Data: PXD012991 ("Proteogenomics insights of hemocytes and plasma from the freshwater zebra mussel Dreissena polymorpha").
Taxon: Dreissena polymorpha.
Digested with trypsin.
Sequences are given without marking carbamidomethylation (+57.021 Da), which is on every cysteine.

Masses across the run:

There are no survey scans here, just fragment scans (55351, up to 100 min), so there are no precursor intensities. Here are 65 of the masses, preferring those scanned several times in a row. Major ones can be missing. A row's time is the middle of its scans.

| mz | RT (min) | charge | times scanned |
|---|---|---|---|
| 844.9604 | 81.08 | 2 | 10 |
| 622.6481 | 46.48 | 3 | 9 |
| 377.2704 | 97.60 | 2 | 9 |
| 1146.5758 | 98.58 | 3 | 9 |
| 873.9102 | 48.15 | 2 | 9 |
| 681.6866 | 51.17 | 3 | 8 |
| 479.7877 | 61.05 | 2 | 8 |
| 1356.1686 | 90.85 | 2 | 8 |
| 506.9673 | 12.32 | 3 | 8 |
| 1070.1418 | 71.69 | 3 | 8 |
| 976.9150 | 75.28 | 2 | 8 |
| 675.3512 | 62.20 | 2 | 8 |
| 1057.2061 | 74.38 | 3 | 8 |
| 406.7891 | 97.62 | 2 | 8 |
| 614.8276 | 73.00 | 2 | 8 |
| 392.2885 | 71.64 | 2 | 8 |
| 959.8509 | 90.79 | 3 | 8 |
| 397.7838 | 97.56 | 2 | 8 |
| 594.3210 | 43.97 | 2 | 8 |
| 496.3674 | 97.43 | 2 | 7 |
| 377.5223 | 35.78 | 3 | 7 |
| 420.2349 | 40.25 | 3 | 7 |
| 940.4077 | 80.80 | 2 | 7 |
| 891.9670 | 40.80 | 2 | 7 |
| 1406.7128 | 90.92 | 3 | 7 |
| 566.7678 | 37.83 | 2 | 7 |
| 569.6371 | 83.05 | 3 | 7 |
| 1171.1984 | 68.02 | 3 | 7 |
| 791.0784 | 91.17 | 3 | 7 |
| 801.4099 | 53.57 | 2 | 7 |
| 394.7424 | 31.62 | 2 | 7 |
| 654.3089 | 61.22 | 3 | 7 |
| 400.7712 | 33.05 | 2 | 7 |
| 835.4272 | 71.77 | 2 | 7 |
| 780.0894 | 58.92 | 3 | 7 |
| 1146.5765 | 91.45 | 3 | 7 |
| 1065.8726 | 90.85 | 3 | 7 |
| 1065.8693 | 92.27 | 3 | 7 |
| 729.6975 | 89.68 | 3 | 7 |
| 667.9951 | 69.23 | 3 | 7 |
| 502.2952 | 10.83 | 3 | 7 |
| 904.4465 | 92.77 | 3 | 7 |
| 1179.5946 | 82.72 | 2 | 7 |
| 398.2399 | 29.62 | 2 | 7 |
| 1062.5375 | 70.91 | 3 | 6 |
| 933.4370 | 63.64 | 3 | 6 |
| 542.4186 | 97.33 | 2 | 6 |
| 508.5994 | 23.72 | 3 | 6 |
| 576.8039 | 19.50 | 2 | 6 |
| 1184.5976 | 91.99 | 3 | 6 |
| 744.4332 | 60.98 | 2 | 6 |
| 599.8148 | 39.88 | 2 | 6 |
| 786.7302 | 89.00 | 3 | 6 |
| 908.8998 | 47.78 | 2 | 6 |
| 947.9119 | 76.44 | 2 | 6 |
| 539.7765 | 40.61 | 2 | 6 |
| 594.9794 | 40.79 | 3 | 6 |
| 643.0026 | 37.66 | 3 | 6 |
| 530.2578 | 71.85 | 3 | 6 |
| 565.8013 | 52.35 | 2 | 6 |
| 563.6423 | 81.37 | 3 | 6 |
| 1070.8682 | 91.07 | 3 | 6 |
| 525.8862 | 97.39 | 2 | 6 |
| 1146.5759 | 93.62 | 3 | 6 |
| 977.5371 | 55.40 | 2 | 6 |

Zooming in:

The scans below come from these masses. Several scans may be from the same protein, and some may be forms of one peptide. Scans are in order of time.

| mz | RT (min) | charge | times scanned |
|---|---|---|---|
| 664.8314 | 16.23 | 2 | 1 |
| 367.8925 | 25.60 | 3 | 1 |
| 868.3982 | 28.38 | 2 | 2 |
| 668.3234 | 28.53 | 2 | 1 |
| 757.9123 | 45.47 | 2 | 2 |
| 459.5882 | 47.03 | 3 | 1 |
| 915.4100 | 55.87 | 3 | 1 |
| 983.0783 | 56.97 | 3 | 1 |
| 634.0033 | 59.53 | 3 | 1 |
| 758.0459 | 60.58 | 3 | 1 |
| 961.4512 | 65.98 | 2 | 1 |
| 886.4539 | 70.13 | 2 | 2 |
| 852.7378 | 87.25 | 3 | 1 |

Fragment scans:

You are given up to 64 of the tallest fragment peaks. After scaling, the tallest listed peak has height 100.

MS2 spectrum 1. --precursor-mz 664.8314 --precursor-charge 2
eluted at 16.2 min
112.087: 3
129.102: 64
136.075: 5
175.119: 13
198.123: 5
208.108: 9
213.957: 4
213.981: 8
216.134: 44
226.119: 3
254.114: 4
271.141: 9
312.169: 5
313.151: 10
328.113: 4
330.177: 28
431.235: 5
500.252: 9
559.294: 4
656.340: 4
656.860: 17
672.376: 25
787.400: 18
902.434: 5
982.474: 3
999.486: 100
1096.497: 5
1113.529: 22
Likeliest peptide: SKNPDDLQAANR 99%
Ions assigned:
112.087: 3 imm(R-NH3)
129.102: 64 n/a
136.075: 5 n/a
175.119: 13 y1+
198.123: 5 b2-H2O+
208.108: 9 n/a
213.957: 4 n/a
213.981: 8 n/a
216.134: 44 b2+
226.119: 3 n/a
254.114: 4 n/a
271.141: 9 int QAA
312.169: 5 b3-H2O+
313.151: 10 b3-NH3+
328.113: 4 int PDD
330.177: 28 b3+
431.235: 5 y4+
500.252: 9 y9++
559.294: 4 y5+
656.340: 4 n/a
656.860: 17 n/a
672.376: 25 y6+
787.400: 18 y7+
902.434: 5 y8+
982.474: 3 n/a
999.486: 100 y9+
1096.497: 5 y10-NH3+
1113.529: 22 y10+

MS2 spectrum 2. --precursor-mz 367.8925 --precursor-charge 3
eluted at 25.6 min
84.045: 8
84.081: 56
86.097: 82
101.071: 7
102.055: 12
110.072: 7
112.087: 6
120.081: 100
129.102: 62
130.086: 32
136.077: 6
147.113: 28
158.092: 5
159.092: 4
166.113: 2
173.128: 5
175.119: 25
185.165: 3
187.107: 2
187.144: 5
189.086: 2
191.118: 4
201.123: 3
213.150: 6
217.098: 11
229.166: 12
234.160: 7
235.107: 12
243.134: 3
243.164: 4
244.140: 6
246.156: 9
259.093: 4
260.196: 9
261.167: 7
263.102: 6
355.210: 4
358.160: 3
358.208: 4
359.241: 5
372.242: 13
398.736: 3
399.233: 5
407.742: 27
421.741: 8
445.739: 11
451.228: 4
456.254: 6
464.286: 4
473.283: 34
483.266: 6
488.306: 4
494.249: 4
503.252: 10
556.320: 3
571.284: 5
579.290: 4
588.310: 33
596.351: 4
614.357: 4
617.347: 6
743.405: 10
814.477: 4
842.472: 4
Likeliest peptide: RSKLEEVLK 99%
Ions assigned:
84.045: 8 imm(E-H2O)
84.081: 56 imm(K-NH3)
86.097: 82 imm(L/I)
101.071: 7 n/a
102.055: 12 imm(E)
110.072: 7 n/a
112.087: 6 imm(R-NH3)
120.081: 100 n/a
129.102: 62 y1-H2O+
130.086: 32 y1-NH3+
136.077: 6 n/a
147.113: 28 y1+
158.092: 5 n/a
159.092: 4 n/a
166.113: 2 n/a
173.128: 5 n/a
175.119: 25 n/a
185.165: 3 n/a
187.107: 2 n/a
187.144: 5 n/a
189.086: 2 n/a
191.118: 4 n/a
201.123: 3 n/a
213.150: 6 n/a
217.098: 11 n/a
229.166: 12 n/a
234.160: 7 b4-H2O++
235.107: 12 n/a
243.134: 3 n/a
243.164: 4 b4++
244.140: 6 b2+
246.156: 9 n/a
259.093: 4 n/a
260.196: 9 y2+
261.167: 7 n/a
263.102: 6 n/a
355.210: 4 b3-NH3+
358.160: 3 int EEV
358.208: 4 n/a
359.241: 5 n/a
372.242: 13 n/a
398.736: 3 n/a
399.233: 5 n/a
407.742: 27 n/a
421.741: 8 b7++
445.739: 11 n/a
451.228: 4 n/a
456.254: 6 n/a
464.286: 4 y8-H2O++
473.283: 34 y8++
483.266: 6 n/a
488.306: 4 y4+
494.249: 4 n/a
503.252: 10 n/a
556.320: 3 n/a
571.284: 5 n/a
579.290: 4 n/a
588.310: 33 n/a
596.351: 4 b5-H2O+
614.357: 4 b5+
617.347: 6 y5+
743.405: 10 b6+
814.477: 4 a7+
842.472: 4 b7+

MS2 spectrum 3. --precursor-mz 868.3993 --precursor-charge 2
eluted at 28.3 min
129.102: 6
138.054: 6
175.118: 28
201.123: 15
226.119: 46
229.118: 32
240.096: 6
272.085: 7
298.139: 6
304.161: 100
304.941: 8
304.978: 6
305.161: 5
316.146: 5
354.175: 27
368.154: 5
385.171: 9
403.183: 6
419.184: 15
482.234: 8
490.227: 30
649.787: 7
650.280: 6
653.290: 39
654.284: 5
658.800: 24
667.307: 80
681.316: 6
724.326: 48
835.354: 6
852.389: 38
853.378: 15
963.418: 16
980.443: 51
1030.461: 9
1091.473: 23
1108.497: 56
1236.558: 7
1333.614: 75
Likeliest peptide: IDSSPQQQQAYADER 99%
Ions assigned:
129.102: 6 n/a
138.054: 6 n/a
175.118: 28 y1+
201.123: 15 a2+
226.119: 46 int PQ
229.118: 32 b2+
240.096: 6 n/a
272.085: 7 n/a
298.139: 6 b3-H2O+
304.161: 100 y2+
304.941: 8 n/a
304.978: 6 n/a
305.161: 5 n/a
316.146: 5 b3+
354.175: 27 int PQQ
368.154: 5 n/a
385.171: 9 b4-H2O+
403.183: 6 b4+
419.184: 15 y3+
482.234: 8 int PQQQ
490.227: 30 y4+
649.787: 7 n/a
650.280: 6 n/a
653.290: 39 y5+
654.284: 5 n/a
658.800: 24 y11-NH3++
667.307: 80 y11++
681.316: 6 n/a
724.326: 48 y6+
835.354: 6 y7-NH3+
852.389: 38 y7+
853.378: 15 n/a
963.418: 16 y8-NH3+
980.443: 51 y8+
1030.461: 9 n/a
1091.473: 23 y9-NH3+
1108.497: 56 y9+
1236.558: 7 y10+
1333.614: 75 y11+

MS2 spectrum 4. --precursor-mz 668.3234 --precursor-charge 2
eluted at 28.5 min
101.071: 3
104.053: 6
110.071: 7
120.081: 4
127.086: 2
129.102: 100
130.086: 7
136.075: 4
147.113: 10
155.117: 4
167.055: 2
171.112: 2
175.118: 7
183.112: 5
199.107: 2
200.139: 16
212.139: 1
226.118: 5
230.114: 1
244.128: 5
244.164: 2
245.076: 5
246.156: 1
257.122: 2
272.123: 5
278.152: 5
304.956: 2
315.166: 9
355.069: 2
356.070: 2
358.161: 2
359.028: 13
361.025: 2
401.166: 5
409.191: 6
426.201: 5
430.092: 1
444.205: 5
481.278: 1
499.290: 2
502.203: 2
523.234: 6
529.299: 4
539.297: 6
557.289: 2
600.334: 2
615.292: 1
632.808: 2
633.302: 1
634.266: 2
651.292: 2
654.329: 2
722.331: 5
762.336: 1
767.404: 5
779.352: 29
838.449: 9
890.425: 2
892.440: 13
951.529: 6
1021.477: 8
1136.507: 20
Likeliest peptide: AKDEIGAQNMMK 99%
Ions assigned:
101.071: 3 imm(Q)
104.053: 6 imm(M)
110.071: 7 n/a
120.081: 4 n/a
127.086: 2 n/a
129.102: 100 y1-H2O+
130.086: 7 y1-NH3+
136.075: 4 n/a
147.113: 10 y1+
155.117: 4 n/a
167.055: 2 n/a
171.112: 2 int IG
175.118: 7 n/a
183.112: 5 b2-NH3+
199.107: 2 n/a
200.139: 16 b2+
212.139: 1 n/a
226.118: 5 n/a
230.114: 1 n/a
244.128: 5 int KD
244.164: 2 n/a
245.076: 5 int DE
246.156: 1 n/a
257.122: 2 int GAQ
272.123: 5 n/a
278.152: 5 y2+
304.956: 2 n/a
315.166: 9 b3+
355.069: 2 n/a
356.070: 2 n/a
358.161: 2 int DEI
359.028: 13 n/a
361.025: 2 n/a
401.166: 5 n/a
409.191: 6 y3+
426.201: 5 b4-H2O+
430.092: 1 n/a
444.205: 5 b4+
481.278: 1 n/a
499.290: 2 n/a
502.203: 2 n/a
523.234: 6 y4+
529.299: 4 a5+
539.297: 6 n/a
557.289: 2 b5+
600.334: 2 n/a
615.292: 1 n/a
632.808: 2 y11++
633.302: 1 n/a
634.266: 2 y5-NH3+
651.292: 2 y5+
654.329: 2 n/a
722.331: 5 y6+
762.336: 1 y7-NH3+
767.404: 5 n/a
779.352: 29 y7+
838.449: 9 n/a
890.425: 2 n/a
892.440: 13 y8+
951.529: 6 n/a
1021.477: 8 y9+
1136.507: 20 y10+

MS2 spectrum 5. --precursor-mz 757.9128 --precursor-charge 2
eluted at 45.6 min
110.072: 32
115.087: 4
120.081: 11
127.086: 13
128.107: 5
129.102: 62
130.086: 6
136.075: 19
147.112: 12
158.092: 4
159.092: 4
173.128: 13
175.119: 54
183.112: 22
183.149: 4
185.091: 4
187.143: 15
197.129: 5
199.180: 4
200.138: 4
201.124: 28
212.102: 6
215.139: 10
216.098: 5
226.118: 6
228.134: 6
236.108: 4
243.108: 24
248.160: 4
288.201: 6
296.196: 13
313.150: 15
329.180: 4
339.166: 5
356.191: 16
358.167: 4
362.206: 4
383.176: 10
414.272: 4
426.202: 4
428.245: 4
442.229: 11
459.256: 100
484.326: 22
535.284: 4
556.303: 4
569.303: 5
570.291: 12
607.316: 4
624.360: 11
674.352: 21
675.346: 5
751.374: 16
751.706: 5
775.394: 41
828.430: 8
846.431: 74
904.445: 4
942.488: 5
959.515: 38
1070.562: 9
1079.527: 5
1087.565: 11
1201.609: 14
Likeliest peptide: VTLNQLATSQPNTK 99%
Ions assigned:
110.072: 32 n/a
115.087: 4 n/a
120.081: 11 n/a
127.086: 13 n/a
128.107: 5 n/a
129.102: 62 y1-H2O+
130.086: 6 y1-NH3+
136.075: 19 n/a
147.112: 12 y1+
158.092: 4 n/a
159.092: 4 n/a
173.128: 13 a2+
175.119: 54 n/a
183.112: 22 b2-H2O+
183.149: 4 n/a
185.091: 4 n/a
187.143: 15 int TL-CO
197.129: 5 int TL-H2O
199.180: 4 n/a
200.138: 4 int LN-CO
201.124: 28 b2+
212.102: 6 int PN
215.139: 10 int TL
216.098: 5 int SQ
226.118: 6 int QP
228.134: 6 int LN
236.108: 4 n/a
243.108: 24 int NQ
248.160: 4 y2+
288.201: 6 n/a
296.196: 13 b3-H2O+
313.150: 15 int SQP
329.180: 4 int TLN
339.166: 5 n/a
356.191: 16 int LNQ
358.167: 4 n/a
362.206: 4 y3+
383.176: 10 n/a
414.272: 4 n/a
426.202: 4 n/a
428.245: 4 b4+
442.229: 11 y4-NH3+
459.256: 100 y4+
484.326: 22 n/a
535.284: 4 y10-H2O++
556.303: 4 b5+
569.303: 5 y5-H2O+
570.291: 12 y5-NH3+
607.316: 4 n/a
624.360: 11 n/a
674.352: 21 y6+
675.346: 5 n/a
751.374: 16 n/a
751.706: 5 n/a
775.394: 41 y7+
828.430: 8 y8-H2O+
846.431: 74 y8+
904.445: 4 n/a
942.488: 5 y9-NH3+
959.515: 38 y9+
1070.562: 9 y10-NH3+
1079.527: 5 n/a
1087.565: 11 y10+
1201.609: 14 y11+

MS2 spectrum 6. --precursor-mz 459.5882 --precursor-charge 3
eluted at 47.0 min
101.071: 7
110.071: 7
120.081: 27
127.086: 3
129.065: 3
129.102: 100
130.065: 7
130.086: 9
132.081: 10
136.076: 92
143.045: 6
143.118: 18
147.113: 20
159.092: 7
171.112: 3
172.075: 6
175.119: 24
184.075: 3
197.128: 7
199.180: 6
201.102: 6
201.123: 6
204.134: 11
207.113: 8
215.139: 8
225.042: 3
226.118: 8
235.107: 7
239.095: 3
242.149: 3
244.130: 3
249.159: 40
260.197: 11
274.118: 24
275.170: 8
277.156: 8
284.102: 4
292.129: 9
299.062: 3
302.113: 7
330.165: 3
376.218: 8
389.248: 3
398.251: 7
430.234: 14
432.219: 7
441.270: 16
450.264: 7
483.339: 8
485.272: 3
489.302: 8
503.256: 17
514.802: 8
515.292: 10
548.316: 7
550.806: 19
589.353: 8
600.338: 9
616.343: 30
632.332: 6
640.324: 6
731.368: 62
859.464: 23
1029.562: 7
Likeliest peptide: LYAGLKDLAQER 99%
Ions assigned:
101.071: 7 imm(Q)
110.071: 7 n/a
120.081: 27 n/a
127.086: 3 n/a
129.065: 3 int AG
129.102: 100 n/a
130.065: 7 n/a
130.086: 9 n/a
132.081: 10 n/a
136.076: 92 imm(Y)
143.045: 6 n/a
143.118: 18 int GL-CO
147.113: 20 n/a
159.092: 7 n/a
171.112: 3 int GL
172.075: 6 n/a
175.119: 24 y1+
184.075: 3 n/a
197.128: 7 n/a
199.180: 6 n/a
201.102: 6 n/a
201.123: 6 n/a
204.134: 11 n/a
207.113: 8 int YA-CO
215.139: 8 n/a
225.042: 3 n/a
226.118: 8 n/a
235.107: 7 int YA
239.095: 3 n/a
242.149: 3 int AGL
244.130: 3 int KD
249.159: 40 a2+
260.197: 11 n/a
274.118: 24 n/a
275.170: 8 n/a
277.156: 8 b2+
284.102: 4 n/a
292.129: 9 int YAG
299.062: 3 n/a
302.113: 7 n/a
330.165: 3 n/a
376.218: 8 n/a
389.248: 3 n/a
398.251: 7 n/a
430.234: 14 y7++
432.219: 7 y3+
441.270: 16 n/a
450.264: 7 n/a
483.339: 8 n/a
485.272: 3 n/a
489.302: 8 n/a
503.256: 17 y4+
514.802: 8 n/a
515.292: 10 y9++
548.316: 7 n/a
550.806: 19 y10++
589.353: 8 n/a
600.338: 9 n/a
616.343: 30 y5+
632.332: 6 y11++
640.324: 6 n/a
731.368: 62 y6+
859.464: 23 y7+
1029.562: 7 y9+

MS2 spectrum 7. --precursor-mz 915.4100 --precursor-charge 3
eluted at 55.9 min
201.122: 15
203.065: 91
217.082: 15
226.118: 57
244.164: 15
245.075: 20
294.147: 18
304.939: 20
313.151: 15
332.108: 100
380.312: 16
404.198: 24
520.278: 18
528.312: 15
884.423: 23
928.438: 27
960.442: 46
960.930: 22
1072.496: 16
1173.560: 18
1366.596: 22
Likeliest peptide: SDEYDTISPQLQETHDYEGLQM(+15.99)K as its M+1 isotope 90%
Ions assigned:
201.122: 15 int IS
203.065: 91 b2+
217.082: 15 int DT
226.118: 57 int PQ
244.164: 15 n/a
245.075: 20 int DE
294.147: 18 y2+
304.939: 20 n/a
313.151: 15 int SPQ
332.108: 100 b3+
380.312: 16 n/a
404.198: 24 y3-H2O+
520.278: 18 n/a
528.312: 15 y5-CH4SO+
884.423: 23 y7+
928.438: 27 y16-CH4SO++
960.442: 46 y16++
960.930: 22 n/a
1072.496: 16 n/a
1173.560: 18 n/a
1366.596: 22 y11+

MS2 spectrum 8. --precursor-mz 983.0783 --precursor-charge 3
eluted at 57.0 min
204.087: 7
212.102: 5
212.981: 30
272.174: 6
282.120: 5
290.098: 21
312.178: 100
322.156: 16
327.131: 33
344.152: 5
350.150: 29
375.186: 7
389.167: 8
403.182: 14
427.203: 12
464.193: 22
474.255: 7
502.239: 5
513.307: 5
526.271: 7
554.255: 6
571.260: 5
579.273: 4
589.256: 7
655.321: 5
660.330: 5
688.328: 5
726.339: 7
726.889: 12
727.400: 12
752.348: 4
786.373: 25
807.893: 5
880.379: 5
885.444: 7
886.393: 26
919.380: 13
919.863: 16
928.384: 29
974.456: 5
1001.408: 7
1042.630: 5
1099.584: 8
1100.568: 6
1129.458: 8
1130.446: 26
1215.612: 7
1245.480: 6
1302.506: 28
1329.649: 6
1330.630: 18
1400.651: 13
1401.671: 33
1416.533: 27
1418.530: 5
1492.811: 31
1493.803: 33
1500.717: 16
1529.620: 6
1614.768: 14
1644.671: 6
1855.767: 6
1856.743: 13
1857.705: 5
Likeliest peptide: VSSDLWSEGEPNDLNGDEDCAEVDHR as its M+2 isotope 99%
Ions assigned:
204.087: 7 n/a
212.102: 5 n/a
212.981: 30 n/a
272.174: 6 n/a
282.120: 5 n/a
290.098: 21 int SSD
312.178: 100 y2+
322.156: 16 n/a
327.131: 33 int PND
344.152: 5 n/a
350.150: 29 n/a
375.186: 7 n/a
389.167: 8 b4+
403.182: 14 int SSDL
427.203: 12 y3+
464.193: 22 n/a
474.255: 7 n/a
502.239: 5 n/a
513.307: 5 n/a
526.271: 7 y4+
554.255: 6 int PNDLN
571.260: 5 n/a
579.273: 4 n/a
589.256: 7 n/a
655.321: 5 y5+
660.330: 5 a6+
688.328: 5 b6+
726.339: 7 y6+
726.889: 12 n/a
727.400: 12 n/a
752.348: 4 n/a
786.373: 25 n/a
807.893: 5 n/a
880.379: 5 n/a
885.444: 7 n/a
886.393: 26 y7+
919.380: 13 y16-H2O++
919.863: 16 y16-NH3++
928.384: 29 y16++
974.456: 5 n/a
1001.408: 7 y8+
1042.630: 5 n/a
1099.584: 8 n/a
1100.568: 6 n/a
1129.458: 8 y20++
1130.446: 26 y9+
1215.612: 7 n/a
1245.480: 6 y10+
1302.506: 28 y11+
1329.649: 6 n/a
1330.630: 18 n/a
1400.651: 13 n/a
1401.671: 33 n/a
1416.533: 27 y12+
1418.530: 5 n/a
1492.811: 31 n/a
1493.803: 33 n/a
1500.717: 16 n/a
1529.620: 6 y13+
1614.768: 14 n/a
1644.671: 6 y14+
1855.767: 6 y16+
1856.743: 13 n/a
1857.705: 5 n/a

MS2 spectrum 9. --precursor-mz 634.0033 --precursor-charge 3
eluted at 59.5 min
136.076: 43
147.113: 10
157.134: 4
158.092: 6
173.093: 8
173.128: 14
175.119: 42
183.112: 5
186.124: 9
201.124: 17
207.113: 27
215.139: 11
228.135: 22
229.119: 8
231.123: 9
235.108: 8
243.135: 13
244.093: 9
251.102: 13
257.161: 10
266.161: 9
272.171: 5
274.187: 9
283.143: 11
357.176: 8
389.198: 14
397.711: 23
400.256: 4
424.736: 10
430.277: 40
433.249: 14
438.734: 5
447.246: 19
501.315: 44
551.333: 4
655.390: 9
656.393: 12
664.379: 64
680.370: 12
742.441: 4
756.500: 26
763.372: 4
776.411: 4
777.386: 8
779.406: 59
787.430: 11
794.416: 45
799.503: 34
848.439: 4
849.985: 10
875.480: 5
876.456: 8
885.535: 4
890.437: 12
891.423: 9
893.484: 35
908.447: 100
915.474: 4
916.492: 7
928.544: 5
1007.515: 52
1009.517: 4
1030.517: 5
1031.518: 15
Likeliest peptide: KHTALENVVEDYAGVVR 99%
Ions assigned:
136.076: 43 imm(Y)
147.113: 10 n/a
157.134: 4 n/a
158.092: 6 y1-NH3+
173.093: 8 int TA
173.128: 14 n/a
175.119: 42 y1+
183.112: 5 n/a
186.124: 9 n/a
201.124: 17 int VE-CO
207.113: 27 int YA-CO
215.139: 11 int LE-CO
228.135: 22 int AGV
229.119: 8 int VE
231.123: 9 n/a
235.108: 8 int YA
243.135: 13 int LE
244.093: 9 int EN
251.102: 13 n/a
257.161: 10 y2-NH3+
266.161: 9 b2+
272.171: 5 n/a
274.187: 9 y2+
283.143: 11 n/a
357.176: 8 int LEN
389.198: 14 b7-NH3++
397.711: 23 b7++
400.256: 4 n/a
424.736: 10 n/a
430.277: 40 y4+
433.249: 14 n/a
438.734: 5 b8-NH3++
447.246: 19 b8++
501.315: 44 y5+
551.333: 4 b5+
655.390: 9 n/a
656.393: 12 n/a
664.379: 64 y6+
680.370: 12 b6+
742.441: 4 n/a
756.500: 26 n/a
763.372: 4 n/a
776.411: 4 b7-H2O+
777.386: 8 b7-NH3+
779.406: 59 y7+
787.430: 11 n/a
794.416: 45 b7+
799.503: 34 n/a
848.439: 4 n/a
849.985: 10 n/a
875.480: 5 b8-H2O+
876.456: 8 b8-NH3+
885.535: 4 n/a
890.437: 12 y8-H2O+
891.423: 9 y8-NH3+
893.484: 35 b8+
908.447: 100 y8+
915.474: 4 n/a
916.492: 7 n/a
928.544: 5 n/a
1007.515: 52 y9+
1009.517: 4 n/a
1030.517: 5 n/a
1031.518: 15 n/a

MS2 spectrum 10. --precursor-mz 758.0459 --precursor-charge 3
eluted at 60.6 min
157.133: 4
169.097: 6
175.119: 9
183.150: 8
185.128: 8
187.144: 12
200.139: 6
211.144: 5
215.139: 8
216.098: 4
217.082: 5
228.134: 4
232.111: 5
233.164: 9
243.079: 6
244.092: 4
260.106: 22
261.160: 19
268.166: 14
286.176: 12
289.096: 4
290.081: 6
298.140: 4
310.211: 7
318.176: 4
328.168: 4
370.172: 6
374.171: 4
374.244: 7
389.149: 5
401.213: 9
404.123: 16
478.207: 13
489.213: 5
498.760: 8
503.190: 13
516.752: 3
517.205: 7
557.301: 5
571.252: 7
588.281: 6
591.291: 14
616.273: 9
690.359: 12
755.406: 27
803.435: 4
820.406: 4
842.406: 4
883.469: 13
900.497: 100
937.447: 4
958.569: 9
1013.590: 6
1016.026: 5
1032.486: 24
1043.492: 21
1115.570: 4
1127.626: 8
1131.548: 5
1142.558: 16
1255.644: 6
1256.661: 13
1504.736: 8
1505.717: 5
Likeliest peptide: unidentified

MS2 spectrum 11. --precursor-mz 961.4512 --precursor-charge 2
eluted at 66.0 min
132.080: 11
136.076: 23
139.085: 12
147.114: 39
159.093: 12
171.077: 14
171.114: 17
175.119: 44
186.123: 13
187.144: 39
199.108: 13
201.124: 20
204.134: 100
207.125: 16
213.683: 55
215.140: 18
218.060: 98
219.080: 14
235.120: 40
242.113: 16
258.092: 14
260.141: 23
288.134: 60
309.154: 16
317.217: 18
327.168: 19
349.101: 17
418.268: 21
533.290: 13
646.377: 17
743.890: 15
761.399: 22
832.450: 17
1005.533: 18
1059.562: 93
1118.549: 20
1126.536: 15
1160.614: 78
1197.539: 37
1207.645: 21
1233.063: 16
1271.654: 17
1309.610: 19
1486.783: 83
Likeliest peptide: GCMSPTQTGGLADLDTLGK 99%
Ions assigned:
132.080: 11 n/a
136.076: 23 n/a
139.085: 12 n/a
147.114: 39 y1+
159.093: 12 n/a
171.077: 14 n/a
171.114: 17 int GL
175.119: 44 n/a
186.123: 13 y2-H2O+
187.144: 39 int TL-CO
199.108: 13 int PT
201.124: 20 n/a
204.134: 100 y2+
207.125: 16 n/a
213.683: 55 n/a
215.140: 18 int TL
218.060: 98 b2+
219.080: 14 int MS
235.120: 40 n/a
242.113: 16 n/a
258.092: 14 n/a
260.141: 23 n/a
288.134: 60 n/a
309.154: 16 int PTQ-H2O
317.217: 18 y3+
327.168: 19 int PTQ
349.101: 17 b3+
418.268: 21 y4+
533.290: 13 y5+
646.377: 17 y6+
743.890: 15 y15++
761.399: 22 y7+
832.450: 17 y8+
1005.533: 18 n/a
1059.562: 93 y11+
1118.549: 20 n/a
1126.536: 15 n/a
1160.614: 78 y12+
1197.539: 37 n/a
1207.645: 21 n/a
1233.063: 16 n/a
1271.654: 17 y13-NH3+
1309.610: 19 n/a
1486.783: 83 y15+

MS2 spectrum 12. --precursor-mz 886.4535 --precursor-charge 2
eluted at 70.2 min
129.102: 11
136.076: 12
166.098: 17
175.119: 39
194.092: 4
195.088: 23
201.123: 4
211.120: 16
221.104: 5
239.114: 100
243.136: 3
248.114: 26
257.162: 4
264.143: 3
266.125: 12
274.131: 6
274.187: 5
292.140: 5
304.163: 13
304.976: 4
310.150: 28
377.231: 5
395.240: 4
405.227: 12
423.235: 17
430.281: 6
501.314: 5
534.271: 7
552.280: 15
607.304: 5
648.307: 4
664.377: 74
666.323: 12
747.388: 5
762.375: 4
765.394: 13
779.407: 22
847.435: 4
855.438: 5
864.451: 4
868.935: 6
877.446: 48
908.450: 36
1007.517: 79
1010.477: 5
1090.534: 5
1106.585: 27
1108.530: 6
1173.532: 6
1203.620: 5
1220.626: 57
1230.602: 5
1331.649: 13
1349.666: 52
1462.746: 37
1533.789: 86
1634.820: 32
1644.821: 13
Compared with scan 9, the neutral mass is about 128.10 Da lighter. The peaks in common include scan 9's y1+, y2+, y4+, y5+, y6+, y7+, y8+ and y9+. Shifted by that mass: scan 9's b5+ to 423.235 (b4+ here), b6+ to 552.280 (b5+ here), b7+ to 666.323 (b6+ here), b8+ to 765.394 (b7+ here).
Likeliest peptide: HTALENVVEDYAGVVR 99%
Ions assigned:
129.102: 11 n/a
136.076: 12 imm(Y)
166.098: 17 n/a
175.119: 39 y1+
194.092: 4 n/a
195.088: 23 n/a
201.123: 4 n/a
211.120: 16 a2+
221.104: 5 b2-H2O+
239.114: 100 b2+
243.136: 3 int LE
248.114: 26 n/a
257.162: 4 y2-NH3+
264.143: 3 n/a
266.125: 12 n/a
274.131: 6 n/a
274.187: 5 y2+
292.140: 5 b3-H2O+
304.163: 13 n/a
304.976: 4 n/a
310.150: 28 b3+
377.231: 5 n/a
395.240: 4 a4+
405.227: 12 b4-H2O+
423.235: 17 b4+
430.281: 6 y4+
501.314: 5 y5+
534.271: 7 b5-H2O+
552.280: 15 b5+
607.304: 5 n/a
648.307: 4 b6-H2O+
664.377: 74 y6+
666.323: 12 b6+
747.388: 5 b7-H2O+
762.375: 4 y7-NH3+
765.394: 13 b7+
779.407: 22 y7+
847.435: 4 b8-NH3+
855.438: 5 n/a
864.451: 4 b8+
868.935: 6 n/a
877.446: 48 precursor-H2O++
908.450: 36 y8+
1007.517: 79 y9+
1010.477: 5 n/a
1090.534: 5 n/a
1106.585: 27 y10+
1108.530: 6 b10+
1173.532: 6 n/a
1203.620: 5 n/a
1220.626: 57 y11+
1230.602: 5 n/a
1331.649: 13 y12-H2O+
1349.666: 52 y12+
1462.746: 37 y13+
1533.789: 86 y14+
1634.820: 32 y15+
1644.821: 13 n/a

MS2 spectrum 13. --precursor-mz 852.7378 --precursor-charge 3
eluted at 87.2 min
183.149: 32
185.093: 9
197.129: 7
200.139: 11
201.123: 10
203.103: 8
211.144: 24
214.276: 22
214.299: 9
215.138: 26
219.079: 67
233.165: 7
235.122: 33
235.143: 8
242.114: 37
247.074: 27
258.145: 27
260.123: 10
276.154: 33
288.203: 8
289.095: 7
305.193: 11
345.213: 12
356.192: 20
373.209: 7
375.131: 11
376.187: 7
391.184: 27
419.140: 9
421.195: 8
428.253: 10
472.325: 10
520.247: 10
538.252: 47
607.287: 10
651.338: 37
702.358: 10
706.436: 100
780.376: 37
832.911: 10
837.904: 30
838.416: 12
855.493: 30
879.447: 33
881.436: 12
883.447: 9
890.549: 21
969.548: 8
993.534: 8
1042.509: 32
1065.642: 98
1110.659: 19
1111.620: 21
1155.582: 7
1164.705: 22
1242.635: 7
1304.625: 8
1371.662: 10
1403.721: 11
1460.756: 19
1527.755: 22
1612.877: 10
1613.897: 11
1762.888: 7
Likeliest peptide: DMQCFLPHGVESLYVEIFDEK 90%
Ions assigned:
183.149: 32 n/a
185.093: 9 n/a
197.129: 7 n/a
200.139: 11 n/a
201.123: 10 n/a
203.103: 8 n/a
211.144: 24 n/a
214.276: 22 n/a
214.299: 9 n/a
215.138: 26 n/a
219.079: 67 a2+
233.165: 7 n/a
235.122: 33 n/a
235.143: 8 n/a
242.114: 37 n/a
247.074: 27 b2+
258.145: 27 y2-H2O+
260.123: 10 n/a
276.154: 33 y2+
288.203: 8 n/a
289.095: 7 n/a
305.193: 11 n/a
345.213: 12 n/a
356.192: 20 n/a
373.209: 7 n/a
375.131: 11 b3+
376.187: 7 int IFD
391.184: 27 y3+
419.140: 9 n/a
421.195: 8 n/a
428.253: 10 n/a
472.325: 10 n/a
520.247: 10 y4-H2O+
538.252: 47 y4+
607.287: 10 int PHGVES
651.338: 37 y5+
702.358: 10 n/a
706.436: 100 n/a
780.376: 37 y6+
832.911: 10 y14++
837.904: 30 n/a
838.416: 12 n/a
855.493: 30 n/a
879.447: 33 y7+
881.436: 12 y15++
883.447: 9 n/a
890.549: 21 n/a
969.548: 8 n/a
993.534: 8 n/a
1042.509: 32 y8+
1065.642: 98 n/a
1110.659: 19 n/a
1111.620: 21 n/a
1155.582: 7 y9+
1164.705: 22 n/a
1242.635: 7 y10+
1304.625: 8 n/a
1371.662: 10 y11+
1403.721: 11 n/a
1460.756: 19 n/a
1527.755: 22 y13+
1612.877: 10 n/a
1613.897: 11 n/a
1762.888: 7 n/a

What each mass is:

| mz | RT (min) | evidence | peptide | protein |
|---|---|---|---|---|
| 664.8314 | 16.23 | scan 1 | SKNPDDLQAANR | ADP-ribosylation factor-binding protein GGA1 (A0A9D4DDT2) |
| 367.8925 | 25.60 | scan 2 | RSKLEEVLK | Uncharacterized protein (A0A9D4KAP8) |
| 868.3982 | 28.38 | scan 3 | IDSSPQQQQAYADER | C2 domain-containing protein (A0A9D4CID8) |
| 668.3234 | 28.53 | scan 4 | AKDEIGAQNMMK | Uncharacterized protein (A0A9D4KAP8) |
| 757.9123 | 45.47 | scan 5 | VTLNQLATSQPNTK | ADP-ribosylation factor-binding protein GGA1 (A0A9D4DDT2) |
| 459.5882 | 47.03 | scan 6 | LYAGLKDLAQER | Uncharacterized protein (A0A9D4KAP8) |
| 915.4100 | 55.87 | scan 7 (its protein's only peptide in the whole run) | SDEYDTISPQLQETHDYEGLQM(+15.99)K as its M+1 isotope | C-type lectin domain-containing protein (A0A9D4HSS4) (rests on one peptide) |
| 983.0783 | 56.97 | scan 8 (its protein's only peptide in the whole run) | VSSDLWSEGEPNDLNGDEDCAEVDHR as its M+2 isotope | C-type lectin domain-containing protein (A0A9D4HSS4) (rests on one peptide) |
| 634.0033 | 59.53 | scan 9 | KHTALENVVEDYAGVVR | Uncharacterized protein (A0A9D4KAP8) |
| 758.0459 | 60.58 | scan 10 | not assigned | - |
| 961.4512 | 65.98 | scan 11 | GCMSPTQTGGLADLDTLGK | ADP-ribosylation factor-binding protein GGA1 (A0A9D4DDT2) |
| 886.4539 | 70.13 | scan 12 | HTALENVVEDYAGVVR | Uncharacterized protein (A0A9D4KAP8) |
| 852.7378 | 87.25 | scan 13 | DMQCFLPHGVESLYVEIFDEK | C2 domain-containing protein (A0A9D4CID8) |

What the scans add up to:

- Scans 1, 5 and 11: 3 peptides of ADP-ribosylation factor-binding protein GGA1 (DPMN_181574, A0A9D4DDT2). These scans cover residues 179-190, 468-486 and 511-524 of its 684 residues.
- Scans 2, 4, 6, 9 and 12: 5 peptides of Uncharacterized protein (DPMN_109506, A0A9D4KAP8). These scans cover residues 37-65 and 115-135 of its 183 residues.
- Scans 3 and 13: 2 peptides of C2 domain-containing protein (DPMN_051086, A0A9D4CID8). These scans cover residues 29-43 and 113-133 of its 210 residues.
- Scans 7 and 8: 2 peptides of C-type lectin domain-containing protein (DPMN_056007, A0A9D4HSS4). These scans cover residues 99-124 and 208-230 of its 237 residues.